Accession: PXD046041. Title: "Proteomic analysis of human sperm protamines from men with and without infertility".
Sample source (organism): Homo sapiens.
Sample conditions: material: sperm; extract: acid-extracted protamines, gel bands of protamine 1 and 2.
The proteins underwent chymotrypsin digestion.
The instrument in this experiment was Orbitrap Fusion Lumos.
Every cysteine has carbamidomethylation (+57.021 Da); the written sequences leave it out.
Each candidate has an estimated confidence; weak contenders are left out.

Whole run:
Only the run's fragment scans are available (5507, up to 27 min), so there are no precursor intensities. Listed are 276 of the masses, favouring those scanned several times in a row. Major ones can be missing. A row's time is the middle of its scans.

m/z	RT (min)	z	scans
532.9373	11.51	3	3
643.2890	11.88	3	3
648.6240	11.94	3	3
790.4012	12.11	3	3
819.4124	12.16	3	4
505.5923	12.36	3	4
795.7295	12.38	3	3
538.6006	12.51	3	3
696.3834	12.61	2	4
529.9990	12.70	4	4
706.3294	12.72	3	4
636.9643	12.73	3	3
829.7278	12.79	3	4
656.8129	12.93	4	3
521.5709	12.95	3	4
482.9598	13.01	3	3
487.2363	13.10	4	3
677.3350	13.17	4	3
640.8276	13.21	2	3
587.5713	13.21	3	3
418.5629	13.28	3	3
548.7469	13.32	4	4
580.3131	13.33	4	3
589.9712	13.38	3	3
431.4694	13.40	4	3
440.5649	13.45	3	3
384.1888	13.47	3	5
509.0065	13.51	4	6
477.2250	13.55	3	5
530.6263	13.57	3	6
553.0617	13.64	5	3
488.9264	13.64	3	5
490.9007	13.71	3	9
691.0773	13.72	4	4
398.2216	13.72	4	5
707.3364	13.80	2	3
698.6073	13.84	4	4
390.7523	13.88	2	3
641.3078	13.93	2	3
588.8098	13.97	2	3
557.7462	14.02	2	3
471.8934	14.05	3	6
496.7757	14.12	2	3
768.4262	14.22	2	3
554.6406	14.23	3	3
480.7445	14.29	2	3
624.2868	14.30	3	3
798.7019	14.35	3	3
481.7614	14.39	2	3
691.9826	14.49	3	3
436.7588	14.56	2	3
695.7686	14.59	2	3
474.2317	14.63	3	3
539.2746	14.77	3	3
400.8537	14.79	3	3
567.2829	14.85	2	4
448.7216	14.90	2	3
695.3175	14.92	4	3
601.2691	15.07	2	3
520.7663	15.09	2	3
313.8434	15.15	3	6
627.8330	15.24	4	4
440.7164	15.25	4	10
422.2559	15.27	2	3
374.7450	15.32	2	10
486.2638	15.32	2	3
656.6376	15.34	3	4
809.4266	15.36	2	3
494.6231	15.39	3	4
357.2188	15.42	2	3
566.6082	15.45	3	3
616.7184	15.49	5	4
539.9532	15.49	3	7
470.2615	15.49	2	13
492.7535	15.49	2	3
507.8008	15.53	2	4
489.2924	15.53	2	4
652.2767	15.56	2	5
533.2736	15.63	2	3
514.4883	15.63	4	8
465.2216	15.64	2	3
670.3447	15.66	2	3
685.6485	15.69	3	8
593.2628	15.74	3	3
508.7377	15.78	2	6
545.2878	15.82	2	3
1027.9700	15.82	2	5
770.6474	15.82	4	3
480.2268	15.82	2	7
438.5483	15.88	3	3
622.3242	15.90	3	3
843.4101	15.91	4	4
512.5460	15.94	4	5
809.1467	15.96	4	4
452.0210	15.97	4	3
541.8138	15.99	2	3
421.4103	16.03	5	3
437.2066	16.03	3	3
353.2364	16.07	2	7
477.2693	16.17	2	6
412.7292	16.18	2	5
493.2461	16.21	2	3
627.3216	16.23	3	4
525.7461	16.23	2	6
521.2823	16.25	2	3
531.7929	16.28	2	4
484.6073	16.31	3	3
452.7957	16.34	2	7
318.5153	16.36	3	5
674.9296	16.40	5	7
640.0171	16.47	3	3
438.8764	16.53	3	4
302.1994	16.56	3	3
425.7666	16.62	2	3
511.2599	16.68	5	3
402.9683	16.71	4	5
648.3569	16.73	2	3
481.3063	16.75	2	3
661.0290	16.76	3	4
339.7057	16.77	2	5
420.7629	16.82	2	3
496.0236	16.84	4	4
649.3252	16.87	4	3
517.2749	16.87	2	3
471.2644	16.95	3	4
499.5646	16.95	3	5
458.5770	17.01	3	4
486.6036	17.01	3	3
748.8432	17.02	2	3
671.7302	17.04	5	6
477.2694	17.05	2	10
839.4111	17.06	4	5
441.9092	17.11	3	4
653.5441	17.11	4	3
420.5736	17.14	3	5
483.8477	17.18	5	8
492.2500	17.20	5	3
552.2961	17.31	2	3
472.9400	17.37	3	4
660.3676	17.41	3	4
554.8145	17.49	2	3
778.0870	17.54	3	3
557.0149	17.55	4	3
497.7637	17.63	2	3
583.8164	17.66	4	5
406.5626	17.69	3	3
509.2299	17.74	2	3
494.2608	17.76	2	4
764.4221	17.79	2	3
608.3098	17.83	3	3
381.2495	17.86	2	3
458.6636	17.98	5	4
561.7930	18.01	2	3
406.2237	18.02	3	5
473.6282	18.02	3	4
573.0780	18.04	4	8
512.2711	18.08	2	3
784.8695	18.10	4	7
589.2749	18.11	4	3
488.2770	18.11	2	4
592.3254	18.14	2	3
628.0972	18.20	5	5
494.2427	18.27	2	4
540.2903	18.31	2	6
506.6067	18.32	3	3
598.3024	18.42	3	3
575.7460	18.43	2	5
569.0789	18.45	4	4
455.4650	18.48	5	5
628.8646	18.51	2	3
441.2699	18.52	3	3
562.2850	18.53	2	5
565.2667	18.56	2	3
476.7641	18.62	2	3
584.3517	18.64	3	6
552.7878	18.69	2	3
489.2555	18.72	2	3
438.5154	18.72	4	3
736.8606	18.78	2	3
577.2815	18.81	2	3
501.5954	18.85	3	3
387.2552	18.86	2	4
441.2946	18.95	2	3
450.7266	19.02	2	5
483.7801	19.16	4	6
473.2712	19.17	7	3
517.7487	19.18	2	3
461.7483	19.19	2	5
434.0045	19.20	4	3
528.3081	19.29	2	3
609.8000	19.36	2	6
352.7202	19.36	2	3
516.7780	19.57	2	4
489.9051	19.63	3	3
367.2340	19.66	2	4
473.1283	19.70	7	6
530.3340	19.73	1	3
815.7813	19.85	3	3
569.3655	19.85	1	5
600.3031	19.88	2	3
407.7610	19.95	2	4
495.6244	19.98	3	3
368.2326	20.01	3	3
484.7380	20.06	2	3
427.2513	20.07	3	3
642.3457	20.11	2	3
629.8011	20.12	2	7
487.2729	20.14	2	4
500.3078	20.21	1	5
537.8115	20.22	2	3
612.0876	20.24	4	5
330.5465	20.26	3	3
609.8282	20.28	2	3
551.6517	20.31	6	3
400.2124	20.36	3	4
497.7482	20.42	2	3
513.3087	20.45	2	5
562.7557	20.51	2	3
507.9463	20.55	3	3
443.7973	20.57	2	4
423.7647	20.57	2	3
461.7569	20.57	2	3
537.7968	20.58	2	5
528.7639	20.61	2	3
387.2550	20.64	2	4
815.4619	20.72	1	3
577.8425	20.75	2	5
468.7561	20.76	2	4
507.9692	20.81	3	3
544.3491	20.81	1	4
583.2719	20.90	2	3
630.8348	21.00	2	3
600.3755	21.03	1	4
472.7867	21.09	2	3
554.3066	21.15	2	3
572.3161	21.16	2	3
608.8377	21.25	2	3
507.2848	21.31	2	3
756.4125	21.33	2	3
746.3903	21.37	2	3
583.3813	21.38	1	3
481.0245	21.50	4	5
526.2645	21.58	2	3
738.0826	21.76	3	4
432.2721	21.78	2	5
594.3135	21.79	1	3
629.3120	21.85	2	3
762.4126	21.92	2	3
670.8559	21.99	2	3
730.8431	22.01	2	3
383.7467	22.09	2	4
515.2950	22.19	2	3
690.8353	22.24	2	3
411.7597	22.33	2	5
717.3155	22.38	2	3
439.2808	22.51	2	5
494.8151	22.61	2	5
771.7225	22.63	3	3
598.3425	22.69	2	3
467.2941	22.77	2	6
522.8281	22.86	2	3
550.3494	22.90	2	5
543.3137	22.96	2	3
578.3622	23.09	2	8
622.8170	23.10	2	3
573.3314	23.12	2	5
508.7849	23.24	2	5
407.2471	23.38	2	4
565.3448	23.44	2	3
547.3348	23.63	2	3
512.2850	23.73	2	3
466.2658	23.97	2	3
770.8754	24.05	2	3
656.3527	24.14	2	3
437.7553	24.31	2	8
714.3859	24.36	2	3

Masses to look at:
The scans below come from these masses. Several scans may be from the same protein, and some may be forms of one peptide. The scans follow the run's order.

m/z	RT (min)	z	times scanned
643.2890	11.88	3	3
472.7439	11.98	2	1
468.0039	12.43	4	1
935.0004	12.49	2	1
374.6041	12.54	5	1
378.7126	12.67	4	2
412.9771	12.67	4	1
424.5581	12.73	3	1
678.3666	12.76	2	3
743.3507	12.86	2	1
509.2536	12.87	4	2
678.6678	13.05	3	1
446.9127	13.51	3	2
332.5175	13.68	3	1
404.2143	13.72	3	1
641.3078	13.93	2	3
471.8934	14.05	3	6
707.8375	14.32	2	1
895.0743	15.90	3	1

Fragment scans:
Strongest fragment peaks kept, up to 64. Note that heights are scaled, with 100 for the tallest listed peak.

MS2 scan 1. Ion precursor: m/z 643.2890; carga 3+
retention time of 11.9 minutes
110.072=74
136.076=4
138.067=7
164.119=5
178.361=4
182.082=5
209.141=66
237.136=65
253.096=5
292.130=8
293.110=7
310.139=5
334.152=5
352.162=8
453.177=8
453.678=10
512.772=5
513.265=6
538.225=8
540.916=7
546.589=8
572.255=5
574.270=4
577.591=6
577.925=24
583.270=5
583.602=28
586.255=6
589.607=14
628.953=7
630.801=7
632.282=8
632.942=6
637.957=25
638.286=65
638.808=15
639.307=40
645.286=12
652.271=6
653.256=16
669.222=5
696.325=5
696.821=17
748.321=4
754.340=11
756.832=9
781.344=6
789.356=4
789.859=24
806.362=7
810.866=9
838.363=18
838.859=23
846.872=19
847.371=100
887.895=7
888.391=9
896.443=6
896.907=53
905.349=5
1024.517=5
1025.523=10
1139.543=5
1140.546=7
Interpreted peaks: 182.08 [y1 +Y], 310.14 [y2 +Q], 896.44 [y7], 1024.52 [y8 +Q], 512.77 [y8^2+], 1139.54 [y9 +D], 638.81 [y10^2+ +H], 696.33 [y11^2+ +D], 237.14 [b2 +HV], 352.16 [b3 +D], 652.27 [b6 +AND], 638.29 [b11^2+], 292.13 [y2-18], 293.11 [y2-17], 334.15 [b3-18], 209.14 [a2], 110.07 [imm. H], 136.08 [imm. Y]
Peptide call: HVDANDHDQSRKSQQY
Confidence in the match: highly likely, 90%
Protein: Semenogelin-1 (SEMG1, P04279)

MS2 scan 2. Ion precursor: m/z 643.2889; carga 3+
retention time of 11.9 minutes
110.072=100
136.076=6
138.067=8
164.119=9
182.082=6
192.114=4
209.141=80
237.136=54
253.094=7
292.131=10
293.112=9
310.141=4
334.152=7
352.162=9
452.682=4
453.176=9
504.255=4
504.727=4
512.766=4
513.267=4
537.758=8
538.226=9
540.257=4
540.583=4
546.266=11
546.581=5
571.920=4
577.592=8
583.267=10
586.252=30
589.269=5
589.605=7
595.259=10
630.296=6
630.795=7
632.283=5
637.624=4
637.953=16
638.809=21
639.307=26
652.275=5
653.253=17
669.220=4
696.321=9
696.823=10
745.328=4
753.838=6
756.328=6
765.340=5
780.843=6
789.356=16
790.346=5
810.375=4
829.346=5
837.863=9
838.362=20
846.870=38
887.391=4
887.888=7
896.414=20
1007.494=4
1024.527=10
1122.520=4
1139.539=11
The same precursor as scan 1 and at about the same time. The peaks in common include that scan's b6, y1, y2, y8, y8^2+, y9, y10^2+ and y11^2+.
Interpreted peaks: 182.08 [y1 +Y], 310.14 [y2 +Q], 1024.53 [y8], 512.77 [y8^2+], 1139.54 [y9 +D], 638.81 [y10^2+ +H], 696.32 [y11^2+ +D], 237.14 [b2 +HV], 352.16 [b3 +D], 652.28 [b6 +AND], 452.68 [b8^2+ +HD], 292.13 [y2-18], 293.11 [y2-17], 1007.49 [y8-17], 504.26 [y8-17^2+], 1122.52 [y9-17], 630.30 [y10-17^2+], 837.86 [y14-17^2+], 887.39 [y15-17^2+], 334.15 [b3-18], 209.14 [a2], 637.62 [precursor-17^3+], 253.09 [internal-DH], 110.07 [imm. H], 136.08 [imm. Y], 513.27 [y8^2+ isotope], 630.80 [y10-17^2+ isotope], 639.31 [y10^2+ isotope], 696.82 [y11^2+ isotope], 887.89 [y15-17^2+ isotope]
Peptide call: HVDANDHDQSRKSQQY
Confidence in the match: highly likely, 90%
Protein: Semenogelin-1 (SEMG1, P04279)

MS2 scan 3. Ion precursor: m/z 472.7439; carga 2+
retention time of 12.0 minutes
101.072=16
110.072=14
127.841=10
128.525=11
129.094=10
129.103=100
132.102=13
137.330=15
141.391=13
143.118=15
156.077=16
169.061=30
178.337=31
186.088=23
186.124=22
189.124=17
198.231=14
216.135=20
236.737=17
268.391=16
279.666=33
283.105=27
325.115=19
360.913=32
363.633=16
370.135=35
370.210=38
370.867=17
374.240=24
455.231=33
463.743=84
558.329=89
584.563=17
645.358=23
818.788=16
Interpreted peaks: 132.10 [y1 +L], 189.12 [y2 +G], 374.24 [y4 +GK], 558.33 [y6 +PS], 279.67 [y6^2+], 645.36 [y7 +S], 186.09 [b2 +QG], 169.06 [b2-17], 283.11 [b3-17], 370.14 [b4-17], 101.07 [a1], 463.74 [precursor-18^2+], 186.12 [internal-GK], 370.21 [internal-PSGK]
Peptide call: QGNSPSGKGL
Confidence in the match: about even, 50%
Other contenders: QGNSPSGKGI (about even, 50%)
I/L variants: identical fragment masses.
Protein: Semenogelin-1 (SEMG1, P04279) (or a close relative)

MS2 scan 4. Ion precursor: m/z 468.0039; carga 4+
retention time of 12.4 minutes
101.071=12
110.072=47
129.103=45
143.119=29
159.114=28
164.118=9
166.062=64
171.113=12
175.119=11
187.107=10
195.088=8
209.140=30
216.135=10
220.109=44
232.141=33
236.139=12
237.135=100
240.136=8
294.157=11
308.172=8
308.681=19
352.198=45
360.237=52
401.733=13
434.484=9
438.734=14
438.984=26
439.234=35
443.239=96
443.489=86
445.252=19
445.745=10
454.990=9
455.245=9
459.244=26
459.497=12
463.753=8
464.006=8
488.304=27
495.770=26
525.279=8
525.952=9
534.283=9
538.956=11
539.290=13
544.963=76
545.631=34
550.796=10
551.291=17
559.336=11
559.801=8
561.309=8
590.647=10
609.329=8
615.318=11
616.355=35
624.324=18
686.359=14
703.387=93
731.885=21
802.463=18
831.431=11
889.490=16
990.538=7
Interpreted peaks: 175.12 [y1 +R], 232.14 [y2 +G], 360.24 [y3 +K], 559.34 [y5 +AQ], 616.36 [y6 +G], 308.68 [y6^2+], 703.39 [y7 +S], 352.20 [y7^2+], 802.46 [y8 +V], 401.73 [y8^2+], 889.49 [y9 +S], 445.25 [y9^2+], 990.54 [y10 +T], 495.77 [y10^2+], 559.80 [y11^2+ +Q], 624.32 [y12^2+ +E], 459.24 [y13^3+ +K], 731.89 [y14^2+ +S], 525.95 [y15^3+ +L], 544.96 [y16^3+ +G], 590.65 [y17^3+ +H], 443.24 [y17^4+], 237.14 [b2 +VH], 294.16 [b3 +G], 534.28 [b10^2+], 236.14 [y4-17^2+], 686.36 [y7-17], 550.80 [y11-18^2+], 551.29 [y11-17^2+], 615.32 [y12-18^2+], 525.28 [b10-18^2+], 209.14 [a2], 463.75 [precursor-17^4+], 143.12 [internal-GL-28], 159.11 [internal-SV-28], 171.11 [internal-GL], 187.11 [internal-SV], 195.09 [internal-HG], 216.14 [internal-SK], 308.17 [internal-HGL], 101.07 [imm. Q], 110.07 [imm. H], 443.49 [y17^4+ isotope], 464.01 [precursor-17^4+ isotope]
Peptide call: VHGLSKEQTSVSGAQKGR
Confidence in the match: almost certain, 99%
Protein: Semenogelin-1 (SEMG1, P04279)

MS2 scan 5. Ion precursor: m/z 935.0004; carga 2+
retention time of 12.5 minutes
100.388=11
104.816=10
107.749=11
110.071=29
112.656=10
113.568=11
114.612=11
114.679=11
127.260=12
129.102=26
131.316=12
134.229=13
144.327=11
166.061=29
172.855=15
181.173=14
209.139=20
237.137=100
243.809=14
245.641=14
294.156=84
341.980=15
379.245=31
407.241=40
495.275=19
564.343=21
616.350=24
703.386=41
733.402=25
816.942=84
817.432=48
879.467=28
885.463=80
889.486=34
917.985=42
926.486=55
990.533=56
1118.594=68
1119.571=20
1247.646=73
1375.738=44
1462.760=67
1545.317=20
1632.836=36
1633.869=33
Same neutral mass as scan 4, in a different charge state and at about the same time. Shared peaks include scan 4's b2, b3, y6, y7, y9 and y10.
Interpreted peaks: 616.35 [y6], 703.39 [y7 +S], 889.49 [y9 +SV], 990.53 [y10 +T], 1118.59 [y11 +Q], 1247.65 [y12 +E], 1375.74 [y13 +K], 1462.76 [y14 +S], 816.94 [y16^2+ +GL], 885.46 [y17^2+ +H], 237.14 [b2 +VH], 294.16 [b3 +G], 407.24 [b4 +L], 879.47 [b8], 733.40 [b7-18], 209.14 [a2], 379.25 [a4], 926.49 [precursor-17^2+], 110.07 [imm. H]
Peptide call: VHGLSKEQTSVSGAQKGR
Confidence in the match: almost certain, 99%
Protein: Semenogelin-1 (SEMG1, P04279)

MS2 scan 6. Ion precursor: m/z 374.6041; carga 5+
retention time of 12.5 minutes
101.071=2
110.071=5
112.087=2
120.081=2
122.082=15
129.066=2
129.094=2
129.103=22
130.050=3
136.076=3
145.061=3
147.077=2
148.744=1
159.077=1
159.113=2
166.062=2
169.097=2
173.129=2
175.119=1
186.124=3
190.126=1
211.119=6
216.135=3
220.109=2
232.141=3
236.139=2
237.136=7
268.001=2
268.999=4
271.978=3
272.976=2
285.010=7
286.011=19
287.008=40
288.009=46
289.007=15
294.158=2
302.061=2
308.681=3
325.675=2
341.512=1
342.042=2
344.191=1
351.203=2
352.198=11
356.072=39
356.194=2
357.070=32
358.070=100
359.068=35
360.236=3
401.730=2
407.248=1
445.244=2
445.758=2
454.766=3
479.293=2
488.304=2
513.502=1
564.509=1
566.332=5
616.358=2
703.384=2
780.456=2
Same neutral mass as scan 5, in a different charge state and at about the same time. Recurring here: that scan's b2, b3, b4, y6 and y7.
Interpreted peaks: 175.12 [y1 +R], 232.14 [y2 +G], 360.24 [y3 +K], 616.36 [y6 +GAQ], 308.68 [y6^2+], 703.38 [y7 +S], 352.20 [y7^2+], 401.73 [y8^2+ +V], 445.24 [y9^2+ +S], 237.14 [b2 +VH], 294.16 [b3 +G], 407.25 [b4 +L], 236.14 [y4-17^2+], 101.07 [imm. Q], 110.07 [imm. H], 112.09 [imm. R-17]
Peptide call: VHGLSKEQTSVSGAQKGR
Confidence in the match: highly likely, 90%
Protein: Semenogelin-1 (SEMG1, P04279)

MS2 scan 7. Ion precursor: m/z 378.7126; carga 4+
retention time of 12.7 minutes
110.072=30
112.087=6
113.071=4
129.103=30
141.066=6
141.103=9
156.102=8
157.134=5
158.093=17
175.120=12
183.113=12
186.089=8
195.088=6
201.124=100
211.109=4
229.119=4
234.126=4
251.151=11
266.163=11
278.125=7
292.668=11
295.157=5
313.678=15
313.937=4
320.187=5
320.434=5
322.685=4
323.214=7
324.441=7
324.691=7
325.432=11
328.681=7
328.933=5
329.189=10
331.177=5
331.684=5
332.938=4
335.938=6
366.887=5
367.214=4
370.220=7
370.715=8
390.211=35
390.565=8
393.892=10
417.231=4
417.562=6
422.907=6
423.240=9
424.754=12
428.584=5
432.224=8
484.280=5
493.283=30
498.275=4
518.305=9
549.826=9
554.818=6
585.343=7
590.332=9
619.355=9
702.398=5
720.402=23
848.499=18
Interpreted peaks: 175.12 [y1 +R], 390.21 [y3 +SQ], 518.31 [y4 +K], 619.36 [y5 +T], 720.40 [y6 +T], 848.50 [y7 +K], 424.75 [y7^2+], 493.28 [y8^2+ +H], 329.19 [y8^3+], 549.83 [y9^2+ +L], 366.89 [y9^3+], 585.34 [y10^2+ +A], 390.57 [y10^3+], 428.58 [y11^3+ +N], 229.12 [b2 +DL], 158.09 [y1-17], 702.40 [y6-18], 484.28 [y8-18^2+], 211.11 [b2-18], 201.12 [a2], 186.09 [internal-NA], 251.15 [internal-LH], 266.16 [internal-HK], 110.07 [imm. H], 112.09 [imm. R-17]
Peptide call: DLNALHKTTKSQR
Confidence in the match: almost certain, 99%
Protein: Semenogelin-1 (SEMG1, P04279)

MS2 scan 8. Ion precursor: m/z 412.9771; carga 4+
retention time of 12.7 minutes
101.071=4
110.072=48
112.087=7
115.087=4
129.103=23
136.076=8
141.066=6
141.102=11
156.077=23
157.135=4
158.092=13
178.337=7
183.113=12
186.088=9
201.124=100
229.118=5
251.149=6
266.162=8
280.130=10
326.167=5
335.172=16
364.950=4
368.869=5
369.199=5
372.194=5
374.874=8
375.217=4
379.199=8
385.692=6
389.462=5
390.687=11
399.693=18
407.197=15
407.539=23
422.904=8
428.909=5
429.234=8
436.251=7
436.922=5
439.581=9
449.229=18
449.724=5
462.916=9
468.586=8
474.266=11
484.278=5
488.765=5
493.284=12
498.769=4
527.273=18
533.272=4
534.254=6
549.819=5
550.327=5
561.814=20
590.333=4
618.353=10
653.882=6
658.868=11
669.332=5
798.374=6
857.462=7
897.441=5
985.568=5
Compared with scan 7, the neutral mass is about 137.06 Da heavier. The peaks in common include that scan's b2. Moved by the same mass, divided by the ion's charge: scan 7's y6 to 857.46 (y7 here), y7 to 985.57 (y8 here), y7^2+ to 493.28 (y8^2+ here), y9^2+ to 618.35 (y10^2+ here), y10^2+ to 653.88 (y11^2+ here).
Interpreted peaks: 156.08 [y1 +H], 857.46 [y7], 429.23 [y7^2+], 985.57 [y8 +K], 493.28 [y8^2+], 618.35 [y10^2+ +LH], 653.88 [y11^2+ +A], 436.25 [y11^3+], 474.27 [y12^3+ +N], 229.12 [b2 +DL], 527.27 [b5 +NAL], 561.81 [b10^2+], 374.87 [b10^3+], 484.28 [y8-18^2+], 488.77 [b9-18^2+], 201.12 [a2], 158.09 [internal-NA-28], 186.09 [internal-NA], 251.15 [internal-LH], 266.16 [internal-HK], 101.07 [imm. Q], 110.07 [imm. H], 112.09 [imm. R-17]
Peptide call: DLNALHKTTKSQRH
Confidence in the match: almost certain, 99%
Protein: Semenogelin-1 (SEMG1, P04279)

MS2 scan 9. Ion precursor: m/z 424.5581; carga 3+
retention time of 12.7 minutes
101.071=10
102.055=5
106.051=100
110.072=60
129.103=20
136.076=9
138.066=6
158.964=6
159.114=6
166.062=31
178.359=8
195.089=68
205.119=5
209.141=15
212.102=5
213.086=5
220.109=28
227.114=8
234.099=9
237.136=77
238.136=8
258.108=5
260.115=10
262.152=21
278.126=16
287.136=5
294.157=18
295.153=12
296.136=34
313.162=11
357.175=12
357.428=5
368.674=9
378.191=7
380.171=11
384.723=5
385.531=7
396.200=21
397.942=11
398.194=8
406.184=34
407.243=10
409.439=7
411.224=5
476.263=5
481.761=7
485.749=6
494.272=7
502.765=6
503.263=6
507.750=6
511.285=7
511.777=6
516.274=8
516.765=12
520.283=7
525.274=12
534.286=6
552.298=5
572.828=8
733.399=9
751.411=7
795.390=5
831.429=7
Relative to scan 6, the neutral mass is about 597.33 Da lighter. The peaks in common include scan 6's b2, b3 and b4. Shifted by that mass: that scan's y7 to 106.05 (y1 here).
Interpreted peaks: 106.05 [y1 +S], 205.12 [y2 +V], 237.14 [b2 +VH], 294.16 [b3 +G], 407.24 [b4 +L], 494.27 [b5 +S], 751.41 [b7 +KE], 534.29 [b10^2+ +QTS], 476.26 [b5-18], 733.40 [b7-18], 481.76 [b9-18^2+], 525.27 [b10-18^2+], 209.14 [a2], 101.07 [imm. Q], 102.06 [imm. E], 110.07 [imm. H]
Peptide call: VHGLSKEQTSVS
Confidence in the match: almost certain, 99%
Protein: Semenogelin-1 (SEMG1, P04279)

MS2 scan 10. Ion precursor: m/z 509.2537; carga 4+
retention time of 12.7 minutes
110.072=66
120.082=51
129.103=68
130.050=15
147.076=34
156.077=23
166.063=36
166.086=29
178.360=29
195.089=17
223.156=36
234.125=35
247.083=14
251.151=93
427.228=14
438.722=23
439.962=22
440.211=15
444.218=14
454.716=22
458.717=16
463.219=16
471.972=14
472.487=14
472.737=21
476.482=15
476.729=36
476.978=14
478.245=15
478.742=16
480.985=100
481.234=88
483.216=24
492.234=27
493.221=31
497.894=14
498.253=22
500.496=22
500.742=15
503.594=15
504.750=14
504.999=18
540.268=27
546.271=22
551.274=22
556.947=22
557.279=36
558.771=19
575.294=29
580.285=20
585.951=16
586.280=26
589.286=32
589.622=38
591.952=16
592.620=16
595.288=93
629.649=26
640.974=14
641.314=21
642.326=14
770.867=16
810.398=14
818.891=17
Interpreted peaks: 166.09 [y1 +F], 575.29 [y5], 478.25 [y8^2+ +HDK], 770.87 [y13^2+], 556.95 [y14^3+ +K], 595.29 [y15^3+ +N[Deamidated]], 640.97 [y16^3+ +H], 480.99 [y16^4+], 251.15 [b2 +LH], 540.27 [b9^2+], 557.28 [y5-18], 223.16 [a2], 504.75 [precursor-18^4+], 505.00 [precursor-17^4+], 110.07 [imm. H], 120.08 [imm. F], 478.74 [y8^2+ isotope], 481.23 [y16^4+ isotope], 641.31 [y16^3+ isotope]
Peptide call: LHN[Deamidated]KQEGRDHDKSKGHF
Confidence in the match: more likely than not, 75%
Other contenders: LHNKQ[Deamidated]EGRDHDKSKGHF (less likely, 15%)
Too few site-determining ions to place the modification firmly.
Protein: Semenogelin-1 (SEMG1, P04279)

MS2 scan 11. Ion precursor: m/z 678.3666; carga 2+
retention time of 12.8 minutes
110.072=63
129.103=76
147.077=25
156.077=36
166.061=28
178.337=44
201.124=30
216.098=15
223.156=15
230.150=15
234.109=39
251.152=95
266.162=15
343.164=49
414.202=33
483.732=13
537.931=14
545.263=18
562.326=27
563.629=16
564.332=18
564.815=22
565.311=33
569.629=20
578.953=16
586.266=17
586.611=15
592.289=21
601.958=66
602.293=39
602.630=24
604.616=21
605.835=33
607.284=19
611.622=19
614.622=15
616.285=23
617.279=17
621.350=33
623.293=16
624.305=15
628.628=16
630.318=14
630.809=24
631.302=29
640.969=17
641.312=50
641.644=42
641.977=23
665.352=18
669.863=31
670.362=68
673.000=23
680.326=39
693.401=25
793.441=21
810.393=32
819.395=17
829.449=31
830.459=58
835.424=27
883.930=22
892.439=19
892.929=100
Interpreted peaks: 147.08 [y1 +Q], 234.11 [y2 +S], 829.45 [y7], 343.16 [b3 +DLN], 414.20 [b4 +A], 216.10 [y2-18], 201.12 [a2], 669.86 [precursor-17^2+], 110.07 [imm. H]
Peptide call: DLNALHKTTKSQ
Confidence in the match: less likely, 35%
Other contenders: something unlisted (more likely than not, 65%)
Protein: Semenogelin-1 (SEMG1, P04279), if the peptide is right

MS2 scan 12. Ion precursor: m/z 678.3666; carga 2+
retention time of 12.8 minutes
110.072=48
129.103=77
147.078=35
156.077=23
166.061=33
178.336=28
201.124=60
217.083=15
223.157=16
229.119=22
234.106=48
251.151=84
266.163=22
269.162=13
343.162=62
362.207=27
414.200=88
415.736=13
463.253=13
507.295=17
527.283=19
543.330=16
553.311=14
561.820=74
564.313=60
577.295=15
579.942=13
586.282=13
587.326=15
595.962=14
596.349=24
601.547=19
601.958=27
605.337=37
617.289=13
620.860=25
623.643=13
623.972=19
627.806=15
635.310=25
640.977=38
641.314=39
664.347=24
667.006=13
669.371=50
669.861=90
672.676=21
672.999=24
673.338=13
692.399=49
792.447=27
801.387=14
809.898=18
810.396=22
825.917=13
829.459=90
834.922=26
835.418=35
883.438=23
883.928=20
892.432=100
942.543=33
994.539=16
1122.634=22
Compared with scan 7, this peptide measures about 156.10 Da lighter. Recurring here: scan 7's b2. Moved by the same mass, divided by the ion's charge: that scan's y3 to 234.11 (y2 here), y4 to 362.21 (y3 here), y5 to 463.25 (y4 here), y7 to 692.40 (y6 here), y10^2+ to 507.30 (y9^2+ here).
Interpreted peaks: 147.08 [y1 +Q], 234.11 [y2 +S], 362.21 [y3 +K], 463.25 [y4 +T], 692.40 [y6 +KT], 829.46 [y7 +H], 942.54 [y8 +L], 507.30 [y9^2+ +A], 564.31 [y10^2+ +N], 620.86 [y11^2+ +L], 229.12 [b2 +DL], 343.16 [b3 +N], 414.20 [b4 +A], 527.28 [b5 +L], 664.35 [b6 +H], 792.45 [b7 +K], 994.54 [b9 +TT], 1122.63 [b10 +K], 561.82 [b10^2+], 605.34 [b11^2+ +S], 217.08 [y2-17], 553.31 [b10-17^2+], 201.12 [a2], 669.37 [precursor-18^2+], 669.86 [precursor-17^2+], 223.16 [internal-LH-28], 251.15 [internal-LH], 266.16 [internal-HK], 110.07 [imm. H]
Peptide call: DLNALHKTTKSQ
Confidence in the match: almost certain, 99%
Protein: Semenogelin-1 (SEMG1, P04279)

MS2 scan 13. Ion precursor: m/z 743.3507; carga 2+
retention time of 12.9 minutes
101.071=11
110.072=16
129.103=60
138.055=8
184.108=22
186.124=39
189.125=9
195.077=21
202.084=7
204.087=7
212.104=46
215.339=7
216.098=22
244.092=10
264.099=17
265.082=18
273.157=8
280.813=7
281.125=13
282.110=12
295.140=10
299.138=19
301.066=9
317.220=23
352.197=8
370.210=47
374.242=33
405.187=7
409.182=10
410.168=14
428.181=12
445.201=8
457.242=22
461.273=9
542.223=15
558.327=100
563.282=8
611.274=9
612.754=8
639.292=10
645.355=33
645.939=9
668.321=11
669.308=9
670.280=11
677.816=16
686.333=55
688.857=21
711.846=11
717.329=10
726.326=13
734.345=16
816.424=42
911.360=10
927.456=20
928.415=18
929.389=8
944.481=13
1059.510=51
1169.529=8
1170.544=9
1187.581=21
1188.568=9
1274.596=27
Interpreted peaks: 189.13 [y2 +GL], 317.22 [y3 +K], 374.24 [y4 +G], 461.27 [y5 +S], 558.33 [y6 +P], 645.36 [y7 +S], 816.42 [y9 +GN], 944.48 [y10 +Q], 1059.51 [y11 +D], 1187.58 [y12 +Q], 1274.60 [y13 +S], 686.33 [y14^2+ +P], 212.10 [b2 +NP], 299.14 [b3 +S], 542.22 [b5 +QD], 670.28 [b6 +Q], 677.82 [b14^2+], 927.46 [y10-17], 1170.54 [y12-17], 195.08 [b2-17], 281.13 [b3-18], 282.11 [b3-17], 409.18 [b4-18], 410.17 [b4-17], 911.36 [b9-17], 184.11 [a2], 734.35 [precursor-18^2+], 186.12 [internal-GK], 202.08 [internal-NS], 216.10 [internal-SQ], 244.09 [internal-QD], 273.16 [internal-SGK], 370.21 [internal-PSGK], 428.18 [internal-PSQD], 101.07 [imm. Q]
Peptide call: NPSQDQGNSPSGKGL
Confidence in the match: about even, 50%
Other contenders: NPSQDQGNSPSGKGI (about even, 50%)
I/L variants: identical fragment masses.
Protein: Semenogelin-1 (SEMG1, P04279) (or a close relative)

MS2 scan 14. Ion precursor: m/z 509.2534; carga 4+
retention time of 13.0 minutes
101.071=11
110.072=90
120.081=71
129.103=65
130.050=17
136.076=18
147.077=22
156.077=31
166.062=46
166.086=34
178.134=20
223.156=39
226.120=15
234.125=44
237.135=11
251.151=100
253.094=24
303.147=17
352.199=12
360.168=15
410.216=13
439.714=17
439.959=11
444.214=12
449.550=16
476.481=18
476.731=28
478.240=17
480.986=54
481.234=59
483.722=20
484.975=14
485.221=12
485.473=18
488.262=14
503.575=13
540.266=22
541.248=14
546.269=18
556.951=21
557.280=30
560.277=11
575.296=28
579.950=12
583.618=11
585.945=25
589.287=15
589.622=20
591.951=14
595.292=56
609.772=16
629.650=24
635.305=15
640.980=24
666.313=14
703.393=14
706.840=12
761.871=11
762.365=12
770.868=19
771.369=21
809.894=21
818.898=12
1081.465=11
Interpreted peaks: 166.09 [y1 +F], 303.15 [y2 +H], 360.17 [y3 +G], 488.26 [y4 +K], 575.30 [y5 +S], 703.39 [y6 +K], 352.20 [y6^2+], 478.24 [y8^2+ +HD], 706.84 [y12^2+], 770.87 [y13^2+ +Q], 556.95 [y14^3+ +K], 595.29 [y15^3+ +N[Deamidated]], 640.98 [y16^3+ +H], 480.99 [y16^4+], 251.15 [b2 +LH], 540.27 [b9^2+], 666.31 [b11^2+ +HD], 557.28 [y5-18], 761.87 [y13-18^2+], 762.37 [y13-17^2+], 223.16 [a2], 253.09 [internal-HN[Deamidated]], 410.22 [internal-SKGH], 101.07 [imm. Q], 110.07 [imm. H], 120.08 [imm. F], 481.23 [y16^4+ isotope], 771.37 [y13^2+ isotope]
Peptide call: LHN[Deamidated]KQEGRDHDKSKGHF
Confidence in the match: about even, 60%
Other contenders: LHNKQ[Deamidated]EGRDHDKSKGHF (about even, 40%)
Too few site-determining ions to place the modification firmly.
Protein: Semenogelin-1 (SEMG1, P04279)

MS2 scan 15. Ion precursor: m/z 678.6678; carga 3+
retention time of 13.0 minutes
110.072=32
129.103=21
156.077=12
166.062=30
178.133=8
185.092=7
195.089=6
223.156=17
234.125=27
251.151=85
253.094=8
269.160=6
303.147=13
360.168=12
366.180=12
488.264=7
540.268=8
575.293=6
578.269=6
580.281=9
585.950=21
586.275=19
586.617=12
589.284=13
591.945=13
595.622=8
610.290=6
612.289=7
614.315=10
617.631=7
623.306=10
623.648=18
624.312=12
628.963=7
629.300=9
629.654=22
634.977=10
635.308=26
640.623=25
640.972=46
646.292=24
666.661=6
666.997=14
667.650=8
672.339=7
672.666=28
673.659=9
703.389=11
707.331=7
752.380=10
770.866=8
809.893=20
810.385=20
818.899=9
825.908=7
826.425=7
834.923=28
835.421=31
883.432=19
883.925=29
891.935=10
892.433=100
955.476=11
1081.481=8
Interpreted peaks: 303.15 [y2 +HF], 360.17 [y3 +G], 488.26 [y4 +K], 575.29 [y5 +S], 703.39 [y6 +K], 955.48 [y8 +HD], 770.87 [y13^2+], 834.92 [y14^2+ +K], 892.43 [y15^2+ +N[Deamidated]], 640.97 [y16^3+ +H], 251.15 [b2 +LH], 366.18 [b3 +N[Deamidated]], 540.27 [b9^2+], 825.91 [y14-18^2+], 883.43 [y15-18^2+], 883.93 [y15-17^2+], 223.16 [a2], 672.67 [precursor-18^3+], 195.09 [internal-GH], 253.09 [internal-HN[Deamidated]], 110.07 [imm. H], 835.42 [y14^2+ isotope]
Peptide call: LHN[Deamidated]KQEGRDHDKSKGHF
Confidence in the match: almost certain, 98%
Protein: Semenogelin-1 (SEMG1, P04279)

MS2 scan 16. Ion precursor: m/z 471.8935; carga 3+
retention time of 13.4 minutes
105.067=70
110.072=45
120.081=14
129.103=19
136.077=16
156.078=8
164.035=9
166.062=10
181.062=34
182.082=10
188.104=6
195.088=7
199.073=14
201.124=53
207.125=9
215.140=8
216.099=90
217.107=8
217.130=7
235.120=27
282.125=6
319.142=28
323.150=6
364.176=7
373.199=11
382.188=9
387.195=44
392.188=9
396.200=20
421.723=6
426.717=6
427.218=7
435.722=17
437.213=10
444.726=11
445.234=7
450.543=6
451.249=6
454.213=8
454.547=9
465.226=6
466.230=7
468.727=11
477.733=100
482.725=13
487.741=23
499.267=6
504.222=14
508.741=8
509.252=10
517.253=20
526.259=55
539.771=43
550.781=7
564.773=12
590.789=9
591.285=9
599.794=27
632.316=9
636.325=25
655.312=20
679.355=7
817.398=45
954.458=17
Interpreted peaks: 182.08 [y1 +Y], 319.14 [y2 +H], 504.22 [y4 +GQ], 632.32 [y5 +K], 817.40 [y7 +GQ], 954.46 [y8 +H], 477.73 [y8^2+], 526.26 [y9^2+ +P], 599.79 [y10^2+ +F], 216.10 [b2 +SQ], 591.29 [y10-17^2+], 655.31 [y11-17^2+], 199.07 [b2-17], 188.10 [a2], 195.09 [internal-HG], 207.13 [internal-PH-28], 235.12 [internal-PH], 323.15 [internal-HGQ], 382.19 [internal-FPH], 110.07 [imm. H], 120.08 [imm. F], 136.08 [imm. Y]
Peptide call: SQFPHGQKGQHY
Confidence in the match: almost certain, 99%
Protein: Semenogelin-1 (SEMG1, P04279) (or a close relative)

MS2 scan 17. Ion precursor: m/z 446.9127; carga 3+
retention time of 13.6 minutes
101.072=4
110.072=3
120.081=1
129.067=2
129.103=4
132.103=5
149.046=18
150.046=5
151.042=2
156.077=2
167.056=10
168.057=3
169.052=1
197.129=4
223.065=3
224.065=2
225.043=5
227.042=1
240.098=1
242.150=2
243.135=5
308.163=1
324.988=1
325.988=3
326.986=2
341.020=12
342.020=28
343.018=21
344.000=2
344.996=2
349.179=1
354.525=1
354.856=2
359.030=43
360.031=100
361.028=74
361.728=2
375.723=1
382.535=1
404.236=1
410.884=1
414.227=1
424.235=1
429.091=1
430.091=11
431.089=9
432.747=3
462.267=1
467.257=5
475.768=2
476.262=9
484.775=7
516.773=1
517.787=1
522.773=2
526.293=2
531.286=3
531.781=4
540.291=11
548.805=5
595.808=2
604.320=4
Interpreted peaks: 132.10 [y1 +L], 375.72 [b6^2+], 404.24 [b7^2+ +G], 432.75 [b8^2+ +G], 476.26 [b9^2+ +S], 540.29 [b10^2+ +Q], 604.32 [b11^2+ +Q], 242.15 [y2-18], 243.14 [y2-17], 424.24 [b8-17^2+], 467.26 [b9-18^2+], 531.29 [b10-18^2+], 531.78 [b10-17^2+], 595.81 [b11-17^2+], 101.07 [imm. Q], 110.07 [imm. H]
Peptide call: KSQRHLGGSQQL
Confidence in the match: highly likely, 90%
Protein: Semenogelin-1 (SEMG1, P04279)

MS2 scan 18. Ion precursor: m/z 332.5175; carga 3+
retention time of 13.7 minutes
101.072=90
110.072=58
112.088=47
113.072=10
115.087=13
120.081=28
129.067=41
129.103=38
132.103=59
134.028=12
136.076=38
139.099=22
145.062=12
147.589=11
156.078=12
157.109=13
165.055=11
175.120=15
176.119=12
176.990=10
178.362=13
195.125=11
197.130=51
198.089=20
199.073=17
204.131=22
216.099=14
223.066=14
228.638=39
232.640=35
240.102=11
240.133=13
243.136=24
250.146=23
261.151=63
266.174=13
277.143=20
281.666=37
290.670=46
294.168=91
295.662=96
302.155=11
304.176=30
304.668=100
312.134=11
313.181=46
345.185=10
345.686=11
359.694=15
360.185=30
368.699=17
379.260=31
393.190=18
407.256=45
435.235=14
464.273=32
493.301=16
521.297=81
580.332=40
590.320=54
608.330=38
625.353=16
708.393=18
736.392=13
Compared with scan 17, this peptide measures about 343.19 Da lighter. The peaks in common include scan 17's y1. Shifted by that mass, divided by the ion's charge: that scan's b6^2+ to 204.13 (b3^2+ here), b7^2+ to 232.64 (b4^2+ here), b8^2+ to 261.15 (b5^2+ here), b9^2+ to 304.67 (b6^2+ here), b10^2+ to 368.70 (b7^2+ here).
Interpreted peaks: 132.10 [y1 +L], 294.17 [b2 +RH], 147.59 [b2^2+], 407.26 [b3 +L], 204.13 [b3^2+], 464.27 [b4 +G], 232.64 [b4^2+], 521.30 [b5 +G], 261.15 [b5^2+], 608.33 [b6 +S], 304.67 [b6^2+], 736.39 [b7 +Q], 368.70 [b7^2+], 243.14 [y2-17], 277.14 [b2-17], 195.13 [b3-18^2+], 590.32 [b6-18], 295.66 [b6-18^2+], 359.69 [b7-18^2+], 360.19 [b7-17^2+], 266.17 [a2], 379.26 [a3], 493.30 [a5], 580.33 [a6], 708.39 [a7], 145.06 [internal-GS], 198.09 [internal-SQ-18], 216.10 [internal-SQ], 101.07 [imm. Q], 110.07 [imm. H], 112.09 [imm. R-17]
Peptide call: RHLGGSQQL
Confidence in the match: almost certain, 99%
Protein: Semenogelin-1 (SEMG1, P04279)

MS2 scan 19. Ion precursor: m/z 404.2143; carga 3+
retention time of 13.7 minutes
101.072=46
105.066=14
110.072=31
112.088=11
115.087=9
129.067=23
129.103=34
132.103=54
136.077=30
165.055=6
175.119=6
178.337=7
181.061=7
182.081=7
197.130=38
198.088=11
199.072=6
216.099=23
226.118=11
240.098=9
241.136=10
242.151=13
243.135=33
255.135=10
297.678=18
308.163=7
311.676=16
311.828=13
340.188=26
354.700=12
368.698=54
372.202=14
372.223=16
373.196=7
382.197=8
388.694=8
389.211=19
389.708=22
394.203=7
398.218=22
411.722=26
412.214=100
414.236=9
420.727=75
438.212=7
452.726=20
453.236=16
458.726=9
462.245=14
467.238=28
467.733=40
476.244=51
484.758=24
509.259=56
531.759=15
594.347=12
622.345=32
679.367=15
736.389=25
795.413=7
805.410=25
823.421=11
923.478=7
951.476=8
Against scan 17, this peptide measures about 128.10 Da lighter. Recurring here: scan 17's y1. Moved by the same mass, divided by the ion's charge: that scan's b6^2+ to 311.68 (b5^2+ here), b7^2+ to 340.19 (b6^2+ here), b8^2+ to 368.70 (b7^2+ here), b9^2+ to 412.21 (b8^2+ here), b10^2+ to 476.24 (b9^2+ here).
Interpreted peaks: 132.10 [y1 +L], 216.10 [b2 +SQ], 372.20 [b3 +R], 509.26 [b4 +H], 255.14 [b4^2+], 622.35 [b5 +L], 311.68 [b5^2+], 679.37 [b6 +G], 340.19 [b6^2+], 736.39 [b7 +G], 368.70 [b7^2+], 823.42 [b8 +S], 412.21 [b8^2+], 951.48 [b9 +Q], 476.24 [b9^2+], 242.15 [y2-18], 243.14 [y2-17], 198.09 [b2-18], 199.07 [b2-17], 805.41 [b8-18], 467.24 [b9-18^2+], 467.73 [b9-17^2+], 531.76 [b10-17^2+], 594.35 [a5], 398.22 [precursor-18^3+], 101.07 [imm. Q], 110.07 [imm. H], 112.09 [imm. R-17]
Peptide call: SQRHLGGSQQL
Confidence in the match: almost certain, 99%
Protein: Semenogelin-1 (SEMG1, P04279)

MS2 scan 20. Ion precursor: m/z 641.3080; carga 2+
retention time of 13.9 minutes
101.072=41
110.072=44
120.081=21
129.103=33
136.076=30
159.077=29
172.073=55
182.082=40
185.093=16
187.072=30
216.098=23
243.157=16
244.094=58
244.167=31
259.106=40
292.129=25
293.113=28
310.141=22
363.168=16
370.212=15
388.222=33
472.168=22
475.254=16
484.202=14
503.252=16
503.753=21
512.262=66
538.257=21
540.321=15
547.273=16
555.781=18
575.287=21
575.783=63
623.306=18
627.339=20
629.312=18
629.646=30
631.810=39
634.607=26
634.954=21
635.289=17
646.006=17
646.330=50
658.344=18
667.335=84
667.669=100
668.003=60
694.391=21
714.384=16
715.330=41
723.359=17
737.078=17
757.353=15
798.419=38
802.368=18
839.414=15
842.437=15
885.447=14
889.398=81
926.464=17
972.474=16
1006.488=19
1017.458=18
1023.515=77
Interpreted peaks: 182.08 [y1 +Y], 310.14 [y2 +Q], 484.20 [y4 +SS], 926.46 [y9], 1023.52 [y10 +P], 512.26 [y10^2+], 555.78 [y11^2+ +S], 172.07 [b2 +GN], 259.11 [b3 +S], 798.42 [b9], 885.45 [b10 +S], 972.47 [b11 +S], 292.13 [y2-18], 293.11 [y2-17], 1006.49 [y10-17], 503.25 [y10-18^2+], 503.75 [y10-17^2+], 547.27 [y11-17^2+], 370.21 [internal-PSGK], 540.32 [internal-PSGKGI], 101.07 [imm. Q], 136.08 [imm. Y]
Peptide call: GNSPSGKGISSQY
Confidence in the match: almost certain, 99%
Protein: Semenogelin-1 (SEMG1, P04279)

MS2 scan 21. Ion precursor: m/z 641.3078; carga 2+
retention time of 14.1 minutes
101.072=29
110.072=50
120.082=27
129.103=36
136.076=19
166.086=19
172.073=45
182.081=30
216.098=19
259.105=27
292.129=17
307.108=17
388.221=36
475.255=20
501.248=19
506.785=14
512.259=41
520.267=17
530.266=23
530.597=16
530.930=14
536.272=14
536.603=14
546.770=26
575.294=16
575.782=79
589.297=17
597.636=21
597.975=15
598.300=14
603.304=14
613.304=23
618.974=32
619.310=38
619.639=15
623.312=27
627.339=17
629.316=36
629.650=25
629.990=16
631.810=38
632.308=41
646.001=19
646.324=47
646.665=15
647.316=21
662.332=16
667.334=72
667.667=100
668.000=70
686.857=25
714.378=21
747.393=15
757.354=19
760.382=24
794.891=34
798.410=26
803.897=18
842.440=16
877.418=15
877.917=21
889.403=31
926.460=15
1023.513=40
The same precursor as scan 20 and at about the same time. The peaks in common include that scan's b2, b3, b9, y1, y9, y10 and y10^2+.
Interpreted peaks: 182.08 [y1 +Y], 926.46 [y9], 1023.51 [y10 +P], 512.26 [y10^2+], 172.07 [b2 +GN], 259.11 [b3 +S], 798.41 [b9], 292.13 [y2-18], 546.77 [y11-18^2+], 632.31 [precursor-18^2+], 101.07 [imm. Q], 136.08 [imm. Y]
Peptide call: GNSPSGKGISSQY
Confidence in the match: highly likely, 85%
Other contenders: something unlisted (less likely, 15%)
Protein: Semenogelin-1 (SEMG1, P04279)

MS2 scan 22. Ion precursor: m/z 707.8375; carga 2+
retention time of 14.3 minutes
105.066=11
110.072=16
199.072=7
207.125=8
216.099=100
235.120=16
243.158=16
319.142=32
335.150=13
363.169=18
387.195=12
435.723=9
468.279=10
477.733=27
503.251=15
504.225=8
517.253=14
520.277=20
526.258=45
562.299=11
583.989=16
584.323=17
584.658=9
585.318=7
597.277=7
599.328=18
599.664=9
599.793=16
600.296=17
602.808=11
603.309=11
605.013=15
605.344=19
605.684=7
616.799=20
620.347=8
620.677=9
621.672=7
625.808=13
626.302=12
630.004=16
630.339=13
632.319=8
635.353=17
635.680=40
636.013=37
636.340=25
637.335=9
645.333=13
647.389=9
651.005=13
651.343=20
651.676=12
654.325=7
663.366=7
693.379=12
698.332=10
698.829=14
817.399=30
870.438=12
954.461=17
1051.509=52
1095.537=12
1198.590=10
Interpreted peaks: 319.14 [y2 +HY], 504.23 [y4 +GQ], 632.32 [y5 +K], 817.40 [y7 +GQ], 954.46 [y8 +H], 477.73 [y8^2+], 1051.51 [y9 +P], 526.26 [y9^2+], 1198.59 [y10 +F], 599.79 [y10^2+], 216.10 [b2 +SQ], 363.17 [b3 +F], 597.28 [b5 +PH], 1095.54 [b10], 616.80 [b11^2+ +H], 199.07 [b2-17], 698.33 [precursor-18^2+], 698.83 [precursor-17^2+], 207.13 [internal-PH-28], 235.12 [internal-PH], 110.07 [imm. H], 600.30 [y10^2+ isotope]
Peptide call: SQFPHGQKGQHY as its M+1 isotope
Confidence in the match: almost certain, 99%
Protein: Semenogelin-1 (SEMG1, P04279) (or a close relative)

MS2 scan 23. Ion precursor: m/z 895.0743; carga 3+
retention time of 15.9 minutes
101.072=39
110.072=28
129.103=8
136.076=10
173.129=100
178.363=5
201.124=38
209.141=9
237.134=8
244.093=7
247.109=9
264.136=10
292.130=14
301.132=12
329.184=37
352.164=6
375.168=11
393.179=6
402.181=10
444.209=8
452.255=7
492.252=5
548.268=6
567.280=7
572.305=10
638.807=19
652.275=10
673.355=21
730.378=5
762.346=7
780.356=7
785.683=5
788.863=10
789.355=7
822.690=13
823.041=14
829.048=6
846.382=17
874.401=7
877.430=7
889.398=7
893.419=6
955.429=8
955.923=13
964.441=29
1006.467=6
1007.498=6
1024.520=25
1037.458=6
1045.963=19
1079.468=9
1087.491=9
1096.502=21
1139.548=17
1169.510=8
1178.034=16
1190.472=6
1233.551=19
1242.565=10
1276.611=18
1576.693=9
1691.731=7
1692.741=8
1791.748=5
Compared with scan 1, this peptide measures about 755.36 Da heavier. Shared peaks include scan 1's y8, y9 and y10^2+.
Interpreted peaks: 1024.52 [y8], 1139.55 [y9 +D], 1276.61 [y10 +H], 638.81 [y10^2+], 788.86 [y13^2+ +AND], 1691.73 [y14 +D], 846.38 [y14^2+], 964.44 [y16^2+ +HV], 1045.96 [y17^2+ +Y], 1096.50 [y18^2+ +T], 1178.03 [y19^2+ +Y], 785.68 [y19^3+], 201.12 [b2 +SI], 329.18 [b3 +Q], 492.25 [b4 +Y], 893.42 [b7 +TYH], 292.13 [y2-18], 1007.50 [y8-17], 780.36 [y13-17^2+], 955.43 [y16-18^2+], 955.92 [y16-17^2+], 1037.46 [y17-17^2+], 1087.49 [y18-18^2+], 1169.51 [y19-17^2+], 1233.55 [y20-17^2+], 1242.57 [b21-18^2+], 173.13 [a2], 889.40 [precursor-17^3+], 209.14 [internal-HV-28], 237.13 [internal-HV], 244.09 [internal-DQ], 301.13 [internal-YH], 352.16 [internal-HVD], 375.17 [internal-QYT-18], 393.18 [internal-QYT], 402.18 [internal-TYH], 101.07 [imm. Q], 110.07 [imm. H], 136.08 [imm. Y], 1692.74 [y14 isotope]
Peptide call: SIQYTYHVDANDHDQSRKSQQY
Confidence in the match: almost certain, 99%
Protein: Semenogelin-1 (SEMG1, P04279)

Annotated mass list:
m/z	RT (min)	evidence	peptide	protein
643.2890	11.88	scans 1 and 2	HVDANDHDQSRKSQQY	SEMG1
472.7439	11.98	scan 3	QGNSPSGKGL (I or L uncertain)	SEMG1 (or a close relative)
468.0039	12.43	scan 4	VHGLSKEQTSVSGAQKGR	SEMG1
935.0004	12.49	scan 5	VHGLSKEQTSVSGAQKGR	SEMG1
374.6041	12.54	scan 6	VHGLSKEQTSVSGAQKGR	SEMG1
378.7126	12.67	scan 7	DLNALHKTTKSQR	SEMG1
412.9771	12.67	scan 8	DLNALHKTTKSQRH	SEMG1
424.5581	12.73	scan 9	VHGLSKEQTSVS	SEMG1
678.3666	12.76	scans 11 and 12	DLNALHKTTKSQ	SEMG1
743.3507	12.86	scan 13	NPSQDQGNSPSGKGL (I or L uncertain)	SEMG1 (or a close relative)
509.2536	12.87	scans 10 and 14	LHN[Deamidated]KQEGRDHDKSKGHF (site uncertain)	SEMG1
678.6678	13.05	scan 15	LHN[Deamidated]KQEGRDHDKSKGHF	SEMG1
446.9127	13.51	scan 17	KSQRHLGGSQQL	SEMG1
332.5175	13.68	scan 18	RHLGGSQQL	SEMG1
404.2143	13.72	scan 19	SQRHLGGSQQL	SEMG1
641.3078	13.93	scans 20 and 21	GNSPSGKGISSQY	SEMG1
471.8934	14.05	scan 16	SQFPHGQKGQHY	SEMG1 (or a close relative)
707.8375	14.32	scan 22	SQFPHGQKGQHY as its M+1 isotope	SEMG1 (or a close relative)
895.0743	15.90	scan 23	SIQYTYHVDANDHDQSRKSQQY	SEMG1

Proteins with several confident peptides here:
- Scans 1, 2, 3, 4, 5, 6, 7, 8, 9, 10, 12, 13, 14, 15, 16, 17, 18, 19, 20, 21, 22 and 23: 15 peptides of Semenogelin-1 (SEMG1, P04279). These scans cover residues 37-48, 64-123, 141-159 and 168-185 of its 462 residues. 3 of the peptides could also come from a close relative. Scan 11 may belong here too.